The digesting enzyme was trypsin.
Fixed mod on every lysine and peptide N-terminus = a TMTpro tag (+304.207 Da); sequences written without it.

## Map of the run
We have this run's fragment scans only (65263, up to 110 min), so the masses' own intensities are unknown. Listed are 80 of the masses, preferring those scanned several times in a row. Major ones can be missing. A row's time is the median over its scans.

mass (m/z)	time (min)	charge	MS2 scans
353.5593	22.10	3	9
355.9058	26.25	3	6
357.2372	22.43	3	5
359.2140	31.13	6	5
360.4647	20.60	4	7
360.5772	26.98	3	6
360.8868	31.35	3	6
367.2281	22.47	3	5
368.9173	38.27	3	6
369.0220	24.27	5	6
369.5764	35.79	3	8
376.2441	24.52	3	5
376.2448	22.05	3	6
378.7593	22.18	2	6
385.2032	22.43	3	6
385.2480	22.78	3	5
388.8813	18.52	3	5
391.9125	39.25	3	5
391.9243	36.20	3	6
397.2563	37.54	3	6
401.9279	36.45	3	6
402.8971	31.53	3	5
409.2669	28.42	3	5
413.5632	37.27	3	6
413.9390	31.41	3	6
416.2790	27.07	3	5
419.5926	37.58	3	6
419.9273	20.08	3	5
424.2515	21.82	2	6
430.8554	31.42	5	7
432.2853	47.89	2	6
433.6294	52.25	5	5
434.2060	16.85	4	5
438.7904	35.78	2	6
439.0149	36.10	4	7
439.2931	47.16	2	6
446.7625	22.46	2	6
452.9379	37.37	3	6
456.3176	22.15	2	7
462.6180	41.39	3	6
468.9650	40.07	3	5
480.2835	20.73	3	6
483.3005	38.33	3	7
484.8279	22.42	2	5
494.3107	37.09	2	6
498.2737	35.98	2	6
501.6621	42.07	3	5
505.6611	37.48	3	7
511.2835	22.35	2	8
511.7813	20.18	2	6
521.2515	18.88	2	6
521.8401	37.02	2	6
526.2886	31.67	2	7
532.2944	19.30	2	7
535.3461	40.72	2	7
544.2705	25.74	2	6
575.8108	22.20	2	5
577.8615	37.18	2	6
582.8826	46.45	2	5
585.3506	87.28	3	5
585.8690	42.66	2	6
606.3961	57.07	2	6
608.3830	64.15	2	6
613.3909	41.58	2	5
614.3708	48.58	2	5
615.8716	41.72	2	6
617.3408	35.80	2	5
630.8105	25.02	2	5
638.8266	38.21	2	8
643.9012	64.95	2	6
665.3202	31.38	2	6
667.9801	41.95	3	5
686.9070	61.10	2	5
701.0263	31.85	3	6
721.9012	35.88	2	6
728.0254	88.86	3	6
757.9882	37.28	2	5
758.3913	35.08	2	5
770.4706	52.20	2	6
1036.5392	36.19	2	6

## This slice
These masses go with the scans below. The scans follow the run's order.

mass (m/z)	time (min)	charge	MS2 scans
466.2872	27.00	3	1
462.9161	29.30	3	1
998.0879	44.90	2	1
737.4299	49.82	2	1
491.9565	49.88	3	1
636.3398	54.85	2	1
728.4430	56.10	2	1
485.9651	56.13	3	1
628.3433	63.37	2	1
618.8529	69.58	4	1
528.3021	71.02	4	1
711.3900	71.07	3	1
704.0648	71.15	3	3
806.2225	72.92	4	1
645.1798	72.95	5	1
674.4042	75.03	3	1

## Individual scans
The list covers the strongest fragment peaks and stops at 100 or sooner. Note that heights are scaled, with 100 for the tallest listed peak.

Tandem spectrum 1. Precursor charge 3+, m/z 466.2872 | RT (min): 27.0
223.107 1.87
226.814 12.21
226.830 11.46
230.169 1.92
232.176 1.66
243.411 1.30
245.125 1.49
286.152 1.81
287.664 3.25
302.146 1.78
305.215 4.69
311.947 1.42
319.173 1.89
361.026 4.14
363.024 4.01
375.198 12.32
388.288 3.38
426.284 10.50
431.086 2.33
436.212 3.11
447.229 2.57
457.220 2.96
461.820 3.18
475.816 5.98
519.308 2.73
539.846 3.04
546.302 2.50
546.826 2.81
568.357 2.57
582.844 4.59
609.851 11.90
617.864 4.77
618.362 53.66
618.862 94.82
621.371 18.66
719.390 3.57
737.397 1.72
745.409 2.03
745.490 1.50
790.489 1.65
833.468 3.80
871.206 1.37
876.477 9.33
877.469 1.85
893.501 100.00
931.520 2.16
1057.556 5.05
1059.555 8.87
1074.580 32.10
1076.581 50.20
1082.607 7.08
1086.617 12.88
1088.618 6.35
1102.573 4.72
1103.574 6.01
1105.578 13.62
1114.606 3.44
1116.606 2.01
ID: NKVQGSR [highly likely]
Fragment annotation: b2^2 (426.284), b3^2 (475.816), whole tag (305.215), b4^2 (539.846), y4 (447.229), b5^2 (568.357), y5 (546.302), y3 (319.173), y3-17 (302.146), y2-17 (245.125)

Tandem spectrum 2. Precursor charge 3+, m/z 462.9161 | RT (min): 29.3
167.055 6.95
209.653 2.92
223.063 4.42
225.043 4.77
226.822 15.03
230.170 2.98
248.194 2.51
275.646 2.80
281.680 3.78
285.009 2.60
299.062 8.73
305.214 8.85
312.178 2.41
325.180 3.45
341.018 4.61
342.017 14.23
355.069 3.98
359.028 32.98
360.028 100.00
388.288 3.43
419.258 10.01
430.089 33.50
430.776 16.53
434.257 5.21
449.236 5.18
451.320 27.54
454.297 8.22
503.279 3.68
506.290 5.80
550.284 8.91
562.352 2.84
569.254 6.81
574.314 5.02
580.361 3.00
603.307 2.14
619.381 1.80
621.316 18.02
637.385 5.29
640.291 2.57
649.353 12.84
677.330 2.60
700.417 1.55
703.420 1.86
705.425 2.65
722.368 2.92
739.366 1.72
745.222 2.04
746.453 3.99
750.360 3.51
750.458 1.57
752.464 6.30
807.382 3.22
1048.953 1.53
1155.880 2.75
ID: NSDEGEK [almost certain]
Fragment annotation: y1 (451.320), b3 (621.316), b1 (419.258), whole tag (305.214), b2 (506.290), y3 (637.385), y2-18^2 (281.680), b4 (750.360), b5 (807.382), y2 (580.361), a4 (722.368), y2-18 (562.352), b3-18 (603.307)

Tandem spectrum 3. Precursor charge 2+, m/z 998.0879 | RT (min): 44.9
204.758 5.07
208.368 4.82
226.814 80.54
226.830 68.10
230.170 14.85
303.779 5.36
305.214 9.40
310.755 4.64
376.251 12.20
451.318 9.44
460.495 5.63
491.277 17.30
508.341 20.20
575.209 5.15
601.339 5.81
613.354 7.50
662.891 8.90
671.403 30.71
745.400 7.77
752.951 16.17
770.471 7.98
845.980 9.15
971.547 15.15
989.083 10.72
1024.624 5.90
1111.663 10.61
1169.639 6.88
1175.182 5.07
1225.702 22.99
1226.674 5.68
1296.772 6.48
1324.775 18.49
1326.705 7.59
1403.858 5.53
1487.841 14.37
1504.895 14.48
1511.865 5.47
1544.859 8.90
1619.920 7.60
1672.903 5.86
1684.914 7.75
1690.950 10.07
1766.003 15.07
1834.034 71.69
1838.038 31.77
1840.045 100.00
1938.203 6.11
ID: ADTKSNVYGK [almost certain]
Fragment annotation: y3 (671.403), b6 (1225.702), y2 (508.341), b7 (1324.775), b2 (491.277), y8^2 (752.951), y6 (971.547), y8 (1504.895), b8 (1487.841), b1 (376.251), precursor-18^2 (989.083), b5 (1111.663), y1 (451.318), whole tag (305.214), b7^2 (662.891), b9 (1544.859), y4 (770.471), y9 (1619.920), b6^2 (613.354), a7 (1296.772), b4 (1024.624), y7 (1403.858)

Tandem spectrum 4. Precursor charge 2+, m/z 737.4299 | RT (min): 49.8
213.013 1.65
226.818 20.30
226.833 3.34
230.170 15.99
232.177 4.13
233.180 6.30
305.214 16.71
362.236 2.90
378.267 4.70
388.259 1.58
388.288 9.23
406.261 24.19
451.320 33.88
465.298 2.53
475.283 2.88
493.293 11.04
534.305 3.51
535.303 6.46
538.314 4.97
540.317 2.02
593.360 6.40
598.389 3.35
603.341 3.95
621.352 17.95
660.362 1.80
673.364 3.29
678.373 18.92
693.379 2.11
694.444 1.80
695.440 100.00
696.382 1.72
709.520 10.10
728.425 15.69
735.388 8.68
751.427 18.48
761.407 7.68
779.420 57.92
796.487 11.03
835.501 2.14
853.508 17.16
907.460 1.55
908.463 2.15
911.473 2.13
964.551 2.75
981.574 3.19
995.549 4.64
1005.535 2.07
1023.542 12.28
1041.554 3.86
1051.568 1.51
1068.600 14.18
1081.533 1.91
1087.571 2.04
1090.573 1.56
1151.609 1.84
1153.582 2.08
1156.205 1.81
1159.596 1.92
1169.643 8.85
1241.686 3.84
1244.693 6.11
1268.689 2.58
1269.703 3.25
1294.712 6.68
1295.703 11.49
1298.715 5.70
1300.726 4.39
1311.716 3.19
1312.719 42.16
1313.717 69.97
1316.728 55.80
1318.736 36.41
ID: TSQGTPFK [almost certain]
Fragment annotation: y3 (695.440), b5 (779.420), y1 (451.320), b1 (406.261), b4 (678.373), a5 (751.427), b3 (621.352), y5 (853.508), whole tag (305.214), precursor-18^2 (728.425), y7 (1068.600), b7 (1023.542), b2 (493.293), y4 (796.487), b5-18 (761.407), a3 (593.360), a1 (378.267), a7 (995.549), b3-18 (603.341), y2 (598.389), y6 (981.574), b2-18 (475.283), a2 (465.298), y5-18 (835.501), b7-18 (1005.535), b4-18 (660.362), y7-17 (1051.568)

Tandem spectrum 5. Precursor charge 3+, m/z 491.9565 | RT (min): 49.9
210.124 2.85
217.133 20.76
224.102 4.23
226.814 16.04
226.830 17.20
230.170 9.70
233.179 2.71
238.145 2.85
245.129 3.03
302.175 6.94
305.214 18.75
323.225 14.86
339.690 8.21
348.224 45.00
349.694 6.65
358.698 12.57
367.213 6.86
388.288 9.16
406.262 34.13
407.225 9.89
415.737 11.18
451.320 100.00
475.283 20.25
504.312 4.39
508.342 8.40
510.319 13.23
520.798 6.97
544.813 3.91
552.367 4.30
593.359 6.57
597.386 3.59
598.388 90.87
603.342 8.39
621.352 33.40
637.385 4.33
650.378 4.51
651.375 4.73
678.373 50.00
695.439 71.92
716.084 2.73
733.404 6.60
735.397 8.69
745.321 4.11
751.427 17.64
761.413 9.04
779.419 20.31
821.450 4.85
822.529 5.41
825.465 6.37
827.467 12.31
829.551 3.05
The same neutral mass as scan 4, in a different charge state and at about the same time. The peaks in common include scan 4's b1, b3, b4, b5, y1, y2 and y3.
ID: TSQGTPFK [almost certain]
Fragment annotation: y1 (451.320), y2 (598.388), y3 (695.439), b4 (678.373), y3^2 (348.224), b1 (406.262), b3 (621.352), int(PF-28) (217.133), b5 (779.419), b2-18 (475.283), whole tag (305.214), a5 (751.427), b5-18 (761.413), b3-18 (603.342), a3 (593.359), a4 (650.378), int(PF) (245.129)

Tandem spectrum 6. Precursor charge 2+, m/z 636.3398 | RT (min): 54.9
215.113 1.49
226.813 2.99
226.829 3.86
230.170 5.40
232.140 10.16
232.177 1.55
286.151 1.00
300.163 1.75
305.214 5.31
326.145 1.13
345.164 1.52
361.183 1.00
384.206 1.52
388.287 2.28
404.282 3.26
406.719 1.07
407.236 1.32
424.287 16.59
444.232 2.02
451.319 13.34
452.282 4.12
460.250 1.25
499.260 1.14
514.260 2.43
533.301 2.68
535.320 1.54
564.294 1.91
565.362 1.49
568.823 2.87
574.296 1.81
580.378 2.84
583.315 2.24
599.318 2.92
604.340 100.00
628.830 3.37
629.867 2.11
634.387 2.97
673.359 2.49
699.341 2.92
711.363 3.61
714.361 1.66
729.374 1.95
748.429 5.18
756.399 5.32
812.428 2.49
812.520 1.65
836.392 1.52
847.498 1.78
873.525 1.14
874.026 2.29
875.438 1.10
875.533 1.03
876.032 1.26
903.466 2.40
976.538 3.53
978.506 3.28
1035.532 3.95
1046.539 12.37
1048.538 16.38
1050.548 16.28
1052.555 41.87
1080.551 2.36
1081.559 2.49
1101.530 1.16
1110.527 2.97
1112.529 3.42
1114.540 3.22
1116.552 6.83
ID: FM(ox)VNVEGR [highly likely]
Fragment annotation: precursor-64^2 (604.340), a1 (424.287), y2 (232.140), y7-64 (756.399), whole tag (305.214), b4-64 (748.429), b1 (452.282), b6-64 (976.538), b3-64 (634.387), b2 (599.318), b4 (812.428), y6 (673.359), y5 (574.296), b5-64 (847.498), b2-64 (535.320), y2-17 (215.113), y4 (460.250), y3 (361.183)

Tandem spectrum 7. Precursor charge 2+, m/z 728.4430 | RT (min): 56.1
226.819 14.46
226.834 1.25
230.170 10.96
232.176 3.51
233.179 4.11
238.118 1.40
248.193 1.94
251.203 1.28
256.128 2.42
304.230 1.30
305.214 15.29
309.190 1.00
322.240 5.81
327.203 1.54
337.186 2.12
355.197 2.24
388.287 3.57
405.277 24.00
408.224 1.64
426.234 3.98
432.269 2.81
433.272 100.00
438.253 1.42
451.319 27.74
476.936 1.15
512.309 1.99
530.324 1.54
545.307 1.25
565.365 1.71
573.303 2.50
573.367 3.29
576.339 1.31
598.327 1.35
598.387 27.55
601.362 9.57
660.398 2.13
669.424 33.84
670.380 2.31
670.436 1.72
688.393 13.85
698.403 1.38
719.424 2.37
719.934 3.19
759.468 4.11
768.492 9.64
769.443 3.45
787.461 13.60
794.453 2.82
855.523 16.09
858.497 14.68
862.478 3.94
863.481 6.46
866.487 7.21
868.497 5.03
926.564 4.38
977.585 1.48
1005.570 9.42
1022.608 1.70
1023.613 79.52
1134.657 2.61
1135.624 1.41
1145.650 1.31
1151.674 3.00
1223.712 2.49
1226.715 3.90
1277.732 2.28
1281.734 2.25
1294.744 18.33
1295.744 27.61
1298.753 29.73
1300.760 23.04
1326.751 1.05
ID: QPASVAFK [almost certain]
Fragment annotation: b1 (433.272), y7 (1023.613), y3 (669.424), y1 (451.319), y2 (598.387), a1 (405.277), y5 (855.523), whole tag (305.214), b6 (858.497), b4 (688.393), b5 (787.461), y4 (768.492), b3 (601.362), b7 (1005.570), y6 (926.564), a5 (759.468), int(PASVA) (426.234), b5-18 (769.443), a3 (573.367), precursor-17^2 (719.934), int(PASVAF) (573.303), int(PAS) (256.128), b4-18 (670.380), int(PASV) (355.197), a4 (660.398), y7^2 (512.309), b2 (530.324), int(PAS-18) (238.118)

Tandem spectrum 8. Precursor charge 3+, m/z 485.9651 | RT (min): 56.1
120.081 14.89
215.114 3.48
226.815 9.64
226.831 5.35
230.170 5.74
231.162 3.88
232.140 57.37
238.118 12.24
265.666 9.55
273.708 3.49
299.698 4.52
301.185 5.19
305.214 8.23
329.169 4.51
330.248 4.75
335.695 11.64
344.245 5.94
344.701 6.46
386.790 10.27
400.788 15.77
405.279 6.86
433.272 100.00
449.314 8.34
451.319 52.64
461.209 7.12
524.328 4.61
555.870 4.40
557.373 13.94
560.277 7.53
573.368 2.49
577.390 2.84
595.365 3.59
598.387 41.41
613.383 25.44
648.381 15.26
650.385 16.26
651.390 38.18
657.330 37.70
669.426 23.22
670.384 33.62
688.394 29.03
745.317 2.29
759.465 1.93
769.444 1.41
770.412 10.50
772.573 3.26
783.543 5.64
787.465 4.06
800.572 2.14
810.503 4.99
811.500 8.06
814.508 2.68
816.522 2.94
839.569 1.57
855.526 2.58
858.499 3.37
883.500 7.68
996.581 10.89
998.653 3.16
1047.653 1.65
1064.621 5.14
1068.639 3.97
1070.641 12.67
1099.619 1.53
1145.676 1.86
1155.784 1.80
Same neutral mass as scan 7, at another charge and at about the same time. The peaks in common include that scan's b1, b4, b5, b6, y1, y2, y3 and y5.
ID: QPASVAFK [almost certain]
Fragment annotation: b1 (433.272), y1 (451.319), y2 (598.387), b4-18 (670.384), b4 (688.394), y3 (669.426), imm F (120.081), whole tag (305.214), a1 (405.279), y2^2 (299.698), b5 (787.465), b6 (858.499), y5 (855.526), a3 (573.368), a5 (759.465)

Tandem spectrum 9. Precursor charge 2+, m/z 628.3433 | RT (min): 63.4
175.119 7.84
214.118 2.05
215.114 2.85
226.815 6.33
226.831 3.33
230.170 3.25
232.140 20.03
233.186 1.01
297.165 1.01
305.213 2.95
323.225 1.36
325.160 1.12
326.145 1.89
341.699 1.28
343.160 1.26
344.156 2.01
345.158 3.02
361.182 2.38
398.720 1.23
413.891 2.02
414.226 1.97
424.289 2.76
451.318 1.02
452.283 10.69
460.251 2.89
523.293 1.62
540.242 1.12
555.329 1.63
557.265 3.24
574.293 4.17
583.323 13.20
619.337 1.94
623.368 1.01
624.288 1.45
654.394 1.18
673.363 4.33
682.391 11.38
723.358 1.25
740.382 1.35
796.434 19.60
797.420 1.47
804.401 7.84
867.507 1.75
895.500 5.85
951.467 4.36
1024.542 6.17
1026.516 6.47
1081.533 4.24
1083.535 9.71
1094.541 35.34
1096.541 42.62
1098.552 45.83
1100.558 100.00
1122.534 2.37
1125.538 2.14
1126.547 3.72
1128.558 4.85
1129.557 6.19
Compared with scan 6, this peptide measures about 15.99 Da lighter. Shared peaks include that scan's b1, y2, y3, y4, y5 and y6. Shifted by that mass: scan 6's b2 to 583.323, b4 to 796.434.
ID: FMVNVEGR [almost certain]
Fragment annotation: y2 (232.140), b4 (796.434), b2 (583.323), b3 (682.391), b1 (452.283), y1 (175.119), y7 (804.401), b6 (1024.542), b5 (895.500), y6 (673.363), y5 (574.293), y5-17 (557.265), int(MVN) (345.158), whole tag (305.213), y4 (460.251), y2-17 (215.114), a1 (424.289), y3 (361.182), y3-17 (344.156), precursor-18^2 (619.337), a5 (867.507), a2 (555.329), int(NVE) (343.160), a3 (654.394)

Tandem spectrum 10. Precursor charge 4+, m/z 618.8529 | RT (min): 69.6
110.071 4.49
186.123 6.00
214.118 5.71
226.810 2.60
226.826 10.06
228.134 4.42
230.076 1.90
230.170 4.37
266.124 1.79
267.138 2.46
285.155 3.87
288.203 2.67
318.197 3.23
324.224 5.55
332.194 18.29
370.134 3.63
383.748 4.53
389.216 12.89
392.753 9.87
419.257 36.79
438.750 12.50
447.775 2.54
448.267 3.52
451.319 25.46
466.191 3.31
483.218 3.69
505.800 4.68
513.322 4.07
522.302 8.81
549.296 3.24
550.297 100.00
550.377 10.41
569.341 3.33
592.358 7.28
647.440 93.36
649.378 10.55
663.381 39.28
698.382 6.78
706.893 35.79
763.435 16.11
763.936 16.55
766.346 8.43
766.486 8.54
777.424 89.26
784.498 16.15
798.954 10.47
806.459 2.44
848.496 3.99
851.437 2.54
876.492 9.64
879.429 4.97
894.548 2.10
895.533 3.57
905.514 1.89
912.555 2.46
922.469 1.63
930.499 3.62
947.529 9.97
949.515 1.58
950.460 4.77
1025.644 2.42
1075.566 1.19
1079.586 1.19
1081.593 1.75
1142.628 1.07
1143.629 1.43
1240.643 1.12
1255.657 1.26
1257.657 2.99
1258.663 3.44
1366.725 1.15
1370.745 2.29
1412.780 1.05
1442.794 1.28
ID: NMINVALN(deam)NGTLQHPVK [more likely than not]; or NMINVALNN(deam)GTLQHPVK [less likely]
The fragments leave the site open.
Fragment annotation under the best match: b2 (550.297), y3 (647.440), b4 (777.424), b3 (663.381), b1 (419.257), y10^2 (706.893), y1 (451.319), y11^2 13C (763.936), y4 (784.498), y11^2 (763.435), y9^2 (649.378), y12^2 (798.954), b6 (947.529), y4^2 (392.753), b5 (876.492), a2 (522.302), y4-18 (766.486), y8^2 (592.358), y10-17^2 (698.382), int(NV-28) (186.123), int(NV) (214.118), y3^2 (324.224), imm H (110.071), int(IN) (228.134), y6^2 (513.322), y13^2 (848.496), int(NVA) (285.155), b6-17 (930.499), y5-17 (895.533), y5-17^2 (448.267), y5 (912.555), y6 (1025.644), int(N(deam)N) (230.076), y14^2 (905.514), int(QH) (266.124), y10 (1412.780)

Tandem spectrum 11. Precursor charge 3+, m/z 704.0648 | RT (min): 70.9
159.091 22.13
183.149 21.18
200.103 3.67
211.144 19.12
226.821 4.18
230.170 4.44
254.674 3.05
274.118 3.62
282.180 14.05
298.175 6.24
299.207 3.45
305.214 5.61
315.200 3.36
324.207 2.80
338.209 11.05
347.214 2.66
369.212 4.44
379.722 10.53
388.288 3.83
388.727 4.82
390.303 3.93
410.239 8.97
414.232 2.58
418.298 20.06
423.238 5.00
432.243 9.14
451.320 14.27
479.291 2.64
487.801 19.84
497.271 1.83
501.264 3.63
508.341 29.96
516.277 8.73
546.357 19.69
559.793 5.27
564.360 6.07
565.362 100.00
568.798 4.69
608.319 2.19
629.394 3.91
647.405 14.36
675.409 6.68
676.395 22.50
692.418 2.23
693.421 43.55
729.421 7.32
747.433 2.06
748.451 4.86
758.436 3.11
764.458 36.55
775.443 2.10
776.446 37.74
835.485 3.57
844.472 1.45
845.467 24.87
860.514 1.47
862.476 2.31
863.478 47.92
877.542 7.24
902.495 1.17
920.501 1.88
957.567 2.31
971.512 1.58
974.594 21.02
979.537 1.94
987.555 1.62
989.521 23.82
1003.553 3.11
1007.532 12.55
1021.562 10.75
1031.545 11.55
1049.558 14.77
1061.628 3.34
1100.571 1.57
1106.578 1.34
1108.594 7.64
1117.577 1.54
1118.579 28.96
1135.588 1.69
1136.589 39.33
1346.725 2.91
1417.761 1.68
ID: IQTESWSPLAQGGK [almost certain]
Fragment annotation: y3 (565.362), b5 (863.478), y4 (693.421), b7 (1136.589), b4 (776.446), y5 (764.458), y2 (508.341), b7-18 (1118.579), b5-18 (845.467), y4-17 (676.395), imm W (159.091), int(PL-28) (183.149), y7 (974.594), b1 (418.298), y7^2 (487.801), b2 (546.357), int(PL) (211.144), b6 (1049.558), b3 (647.405), y1 (451.320), int(PLA) (282.180), b6-18 (1031.545), a6 (1021.562), int(PLAQ) (410.239), a7 (1108.594), y6 (877.542), y4-18 (675.409), int(SPL) (298.175), whole tag (305.214), a4 (748.451), int(SPLA) (369.212), a1 (390.303), b3-18 (629.394), int(AQ) (200.103), int(SW) (274.118), a5 (835.485), y8 (1061.628), b4-18 (758.436), y2^2 (254.674), b9 (1346.725), y4^2 (347.214), y7-17^2 (479.291), y7-17 (957.567), y5-17 (747.433), b10 (1417.761), y6-17 (860.514)

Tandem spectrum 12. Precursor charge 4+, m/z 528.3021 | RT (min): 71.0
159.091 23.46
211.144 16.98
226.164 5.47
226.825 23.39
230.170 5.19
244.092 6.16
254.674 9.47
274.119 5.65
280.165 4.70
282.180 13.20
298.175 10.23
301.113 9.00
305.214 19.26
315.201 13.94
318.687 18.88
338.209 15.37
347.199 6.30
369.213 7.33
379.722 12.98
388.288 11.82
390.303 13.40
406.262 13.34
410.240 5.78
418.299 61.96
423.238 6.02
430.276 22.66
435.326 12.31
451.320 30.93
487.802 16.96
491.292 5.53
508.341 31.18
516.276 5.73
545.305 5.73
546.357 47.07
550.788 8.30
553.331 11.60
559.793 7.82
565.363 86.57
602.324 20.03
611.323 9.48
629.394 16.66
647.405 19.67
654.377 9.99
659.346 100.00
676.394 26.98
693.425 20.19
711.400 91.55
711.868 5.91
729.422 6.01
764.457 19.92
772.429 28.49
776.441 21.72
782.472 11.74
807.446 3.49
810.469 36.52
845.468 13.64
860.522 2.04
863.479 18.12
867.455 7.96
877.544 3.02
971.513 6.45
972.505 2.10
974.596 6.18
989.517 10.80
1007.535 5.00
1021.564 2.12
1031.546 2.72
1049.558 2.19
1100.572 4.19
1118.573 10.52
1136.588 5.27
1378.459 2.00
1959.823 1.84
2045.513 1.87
The same neutral mass as scan 11, at another charge and at about the same time. The peaks in common include that scan's y2, y2^2, y3, y4, y5, y6, y7 and y7^2.
ID: IQTESWSPLAQGGK [almost certain]
Fragment annotation: y3 (565.363), b1 (418.299), b2 (546.357), y2 (508.341), y1 (451.320), y4-17 (676.394), imm W (159.091), b4 (776.441), y4 (693.425), y5 (764.457), b3 (647.405), whole tag (305.214), b5 (863.479), int(PL) (211.144), y7^2 (487.802), b3-18 (629.394), b5-18 (845.468), a1 (390.303), int(PLA) (282.180), b7-18 (1118.573), int(SPL) (298.175), y2^2 (254.674), int(SPLA) (369.213), y7 (974.596), int(PLAQ) (410.240), int(SW) (274.119), y1^2 (226.164), b7 (1136.588), int(SPL-18) (280.165), y6 (877.544), b6-18 (1031.546), b6 (1049.558), a6 (1021.564), y6-17 (860.522)

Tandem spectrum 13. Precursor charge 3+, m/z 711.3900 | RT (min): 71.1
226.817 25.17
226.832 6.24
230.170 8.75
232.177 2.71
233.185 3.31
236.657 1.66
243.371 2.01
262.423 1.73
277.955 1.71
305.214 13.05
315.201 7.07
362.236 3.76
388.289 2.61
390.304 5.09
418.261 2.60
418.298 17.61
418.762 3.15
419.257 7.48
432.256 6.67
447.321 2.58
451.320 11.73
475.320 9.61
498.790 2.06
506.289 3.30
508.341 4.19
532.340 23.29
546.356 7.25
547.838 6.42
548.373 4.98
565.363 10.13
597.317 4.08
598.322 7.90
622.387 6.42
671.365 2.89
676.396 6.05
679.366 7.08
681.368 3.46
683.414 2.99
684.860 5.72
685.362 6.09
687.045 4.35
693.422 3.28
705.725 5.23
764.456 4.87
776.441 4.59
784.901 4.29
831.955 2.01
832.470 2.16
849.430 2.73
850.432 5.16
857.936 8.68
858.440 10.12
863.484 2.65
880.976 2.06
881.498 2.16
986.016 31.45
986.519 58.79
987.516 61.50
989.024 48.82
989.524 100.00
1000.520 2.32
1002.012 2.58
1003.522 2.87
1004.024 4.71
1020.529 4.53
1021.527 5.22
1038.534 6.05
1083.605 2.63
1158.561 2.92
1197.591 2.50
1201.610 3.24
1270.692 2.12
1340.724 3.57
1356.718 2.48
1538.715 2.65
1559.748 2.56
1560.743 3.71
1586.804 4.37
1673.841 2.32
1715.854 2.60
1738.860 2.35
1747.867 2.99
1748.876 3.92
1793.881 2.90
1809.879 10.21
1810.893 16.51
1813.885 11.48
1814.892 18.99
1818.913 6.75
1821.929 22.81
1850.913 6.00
ID: unidentified

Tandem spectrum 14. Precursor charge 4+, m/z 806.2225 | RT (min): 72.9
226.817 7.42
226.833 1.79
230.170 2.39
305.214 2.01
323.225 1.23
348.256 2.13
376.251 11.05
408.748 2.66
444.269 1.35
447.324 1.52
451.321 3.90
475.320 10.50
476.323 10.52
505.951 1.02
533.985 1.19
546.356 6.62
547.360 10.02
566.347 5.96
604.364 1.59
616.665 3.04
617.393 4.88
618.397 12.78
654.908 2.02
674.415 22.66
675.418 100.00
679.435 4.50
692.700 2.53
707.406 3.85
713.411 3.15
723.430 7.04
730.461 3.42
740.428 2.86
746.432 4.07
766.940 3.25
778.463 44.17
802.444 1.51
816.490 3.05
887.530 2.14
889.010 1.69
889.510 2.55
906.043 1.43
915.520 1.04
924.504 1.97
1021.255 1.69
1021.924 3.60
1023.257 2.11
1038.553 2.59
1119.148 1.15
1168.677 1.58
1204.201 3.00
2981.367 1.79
ID: LIDKTEHPGPLPETVVAHLDK [highly likely]
Fragment annotation: b7^2 (723.430), y2 (566.347), y3 (679.435), y1 (451.321), y4 (816.490), y4^2 (408.748), y14^2 13C (889.510), y5 (887.530), b6^2 (654.908), whole tag (305.214), y14^2 (889.010), y5^2 (444.269), b9^3 (533.985)

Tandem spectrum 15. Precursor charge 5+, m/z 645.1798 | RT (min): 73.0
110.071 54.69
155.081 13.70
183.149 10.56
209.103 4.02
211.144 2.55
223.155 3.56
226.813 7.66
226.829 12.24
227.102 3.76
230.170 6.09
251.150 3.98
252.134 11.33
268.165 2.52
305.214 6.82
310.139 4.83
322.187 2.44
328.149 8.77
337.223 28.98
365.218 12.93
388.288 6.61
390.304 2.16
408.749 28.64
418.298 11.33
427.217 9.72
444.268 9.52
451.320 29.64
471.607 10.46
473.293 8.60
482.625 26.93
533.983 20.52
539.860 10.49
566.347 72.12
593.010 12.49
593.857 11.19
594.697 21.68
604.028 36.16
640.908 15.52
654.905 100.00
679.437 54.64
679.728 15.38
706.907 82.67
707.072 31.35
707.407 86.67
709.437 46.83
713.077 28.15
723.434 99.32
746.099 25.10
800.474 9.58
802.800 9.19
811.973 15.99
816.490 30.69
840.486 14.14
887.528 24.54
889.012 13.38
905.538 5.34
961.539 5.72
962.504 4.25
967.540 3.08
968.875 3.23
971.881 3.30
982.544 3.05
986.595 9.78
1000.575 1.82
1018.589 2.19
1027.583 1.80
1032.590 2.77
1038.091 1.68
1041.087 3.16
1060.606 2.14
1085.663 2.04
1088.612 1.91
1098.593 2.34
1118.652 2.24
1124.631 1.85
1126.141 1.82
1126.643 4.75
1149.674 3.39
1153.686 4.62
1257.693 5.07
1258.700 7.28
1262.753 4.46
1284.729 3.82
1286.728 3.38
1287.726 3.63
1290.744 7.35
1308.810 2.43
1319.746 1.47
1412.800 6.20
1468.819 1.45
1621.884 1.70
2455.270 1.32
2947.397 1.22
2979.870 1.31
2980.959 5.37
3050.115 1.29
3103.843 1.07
Same neutral mass as scan 14, in a different charge state and at about the same time. The peaks in common include scan 14's y1, y2, y3, y4, y4^2, y5, y5^2 and y14^2.
ID: LIDKTEHPGPLPETVVAHLDK [almost certain]
Fragment annotation: b6^2 (654.905), b7^2 (723.434), y10^2 13C (707.407), y10^2 (706.907), y2 (566.347), imm H (110.071), y3 (679.437), b11^3 (604.028), y4 (816.490), y1 (451.320), y4^2 (408.749), b14^3 (713.077), b7^3 (482.625), b15^3 (746.099), y5 (887.528), b9^3 (533.983), y12^2 (811.973), y13^2 (840.486), int(PG) (155.081), y14^2 (889.012), int(PGPL) (365.218), y14^3 (593.010), b1 (418.298), int(PGP) (252.134), y8^2 (593.857), int(PL-28) (183.149), b4^2 (539.860), y10^3 (471.607), y6 (986.595), int(PETV) (427.217), b9^2 (800.474), y5^2 (444.268), b17^3 (802.800), int(PET) (328.149), whole tag (305.214), y10 (1412.800), b11^2 (905.538), int(PET-18) (310.139), int(AH) (209.103), int(HL) (251.150), int(PE) (227.102), int(HL-28) (223.155), int(PL) (211.144), int(GPL) (268.165), int(AHL) (322.187), b6 (1308.810), b15^2 (1118.652), b13^2 (1018.589), a1 (390.304), b14-17^2 (1060.606), y7 (1085.663)

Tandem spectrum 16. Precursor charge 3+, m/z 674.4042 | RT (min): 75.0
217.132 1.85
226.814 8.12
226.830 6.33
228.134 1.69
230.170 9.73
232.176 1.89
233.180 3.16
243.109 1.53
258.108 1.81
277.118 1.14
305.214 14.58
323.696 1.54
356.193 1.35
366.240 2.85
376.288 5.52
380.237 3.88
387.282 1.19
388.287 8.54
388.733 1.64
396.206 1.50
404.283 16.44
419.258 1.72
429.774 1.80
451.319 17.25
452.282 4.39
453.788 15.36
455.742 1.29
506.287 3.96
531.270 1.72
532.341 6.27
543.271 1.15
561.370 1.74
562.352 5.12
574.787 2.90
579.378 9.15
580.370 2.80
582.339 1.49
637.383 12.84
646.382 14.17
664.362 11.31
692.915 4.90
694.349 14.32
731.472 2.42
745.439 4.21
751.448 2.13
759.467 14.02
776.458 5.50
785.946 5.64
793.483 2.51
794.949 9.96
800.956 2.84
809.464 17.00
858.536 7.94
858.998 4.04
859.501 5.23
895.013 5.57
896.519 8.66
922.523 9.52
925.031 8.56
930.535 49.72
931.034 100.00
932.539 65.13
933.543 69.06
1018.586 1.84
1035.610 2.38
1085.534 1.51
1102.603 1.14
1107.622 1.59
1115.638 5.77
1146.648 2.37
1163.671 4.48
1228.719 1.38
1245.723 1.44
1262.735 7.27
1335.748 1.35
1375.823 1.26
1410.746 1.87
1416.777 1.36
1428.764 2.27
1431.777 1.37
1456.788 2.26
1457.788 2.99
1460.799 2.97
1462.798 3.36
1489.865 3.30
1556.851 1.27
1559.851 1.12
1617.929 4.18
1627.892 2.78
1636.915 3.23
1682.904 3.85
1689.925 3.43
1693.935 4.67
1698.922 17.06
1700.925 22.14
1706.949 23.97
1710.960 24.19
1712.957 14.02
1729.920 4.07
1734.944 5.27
ID: VQNIVQELRGEK [almost certain]
Fragment annotation: y1 (451.319), y11^2 (809.464), b1 (404.283), y5^2 (453.788), whole tag (305.214), b3 (646.382), b4 (759.467), y3 (637.383), b5 (858.536), y8 (1262.735), b2 (532.341), b7 (1115.638), b11^2 (785.946), a1 (376.288), y4-17 (776.458), y2-18 (562.352), b9^2 (692.915), y7 (1163.671), y10^2 (745.439), y11 (1617.929), y10 (1489.865), y11-17^2 (800.956), y4 (793.483), a4 (731.472), y6 (1035.610), y7-17 (1146.648), y6-17 (1018.586), y4-17^2 (388.733), y7^2 (582.339), y8-17 (1245.723), b8 (1228.719), int(QNI) (356.193), y9 (1375.823)

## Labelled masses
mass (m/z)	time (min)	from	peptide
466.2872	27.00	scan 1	NKVQGSR
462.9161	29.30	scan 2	NSDEGEK
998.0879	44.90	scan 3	ADTKSNVYGK
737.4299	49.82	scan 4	TSQGTPFK
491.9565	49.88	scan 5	TSQGTPFK
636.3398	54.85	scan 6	FM(ox)VNVEGR
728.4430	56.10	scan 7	QPASVAFK
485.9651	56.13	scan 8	QPASVAFK
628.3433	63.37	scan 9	FMVNVEGR
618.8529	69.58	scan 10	NMINVALN(deam)NGTLQHPVK (site uncertain)
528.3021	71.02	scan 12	IQTESWSPLAQGGK
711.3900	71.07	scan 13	unlabelled
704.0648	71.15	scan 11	IQTESWSPLAQGGK
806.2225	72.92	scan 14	LIDKTEHPGPLPETVVAHLDK
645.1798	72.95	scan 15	LIDKTEHPGPLPETVVAHLDK
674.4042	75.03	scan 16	VQNIVQELRGEK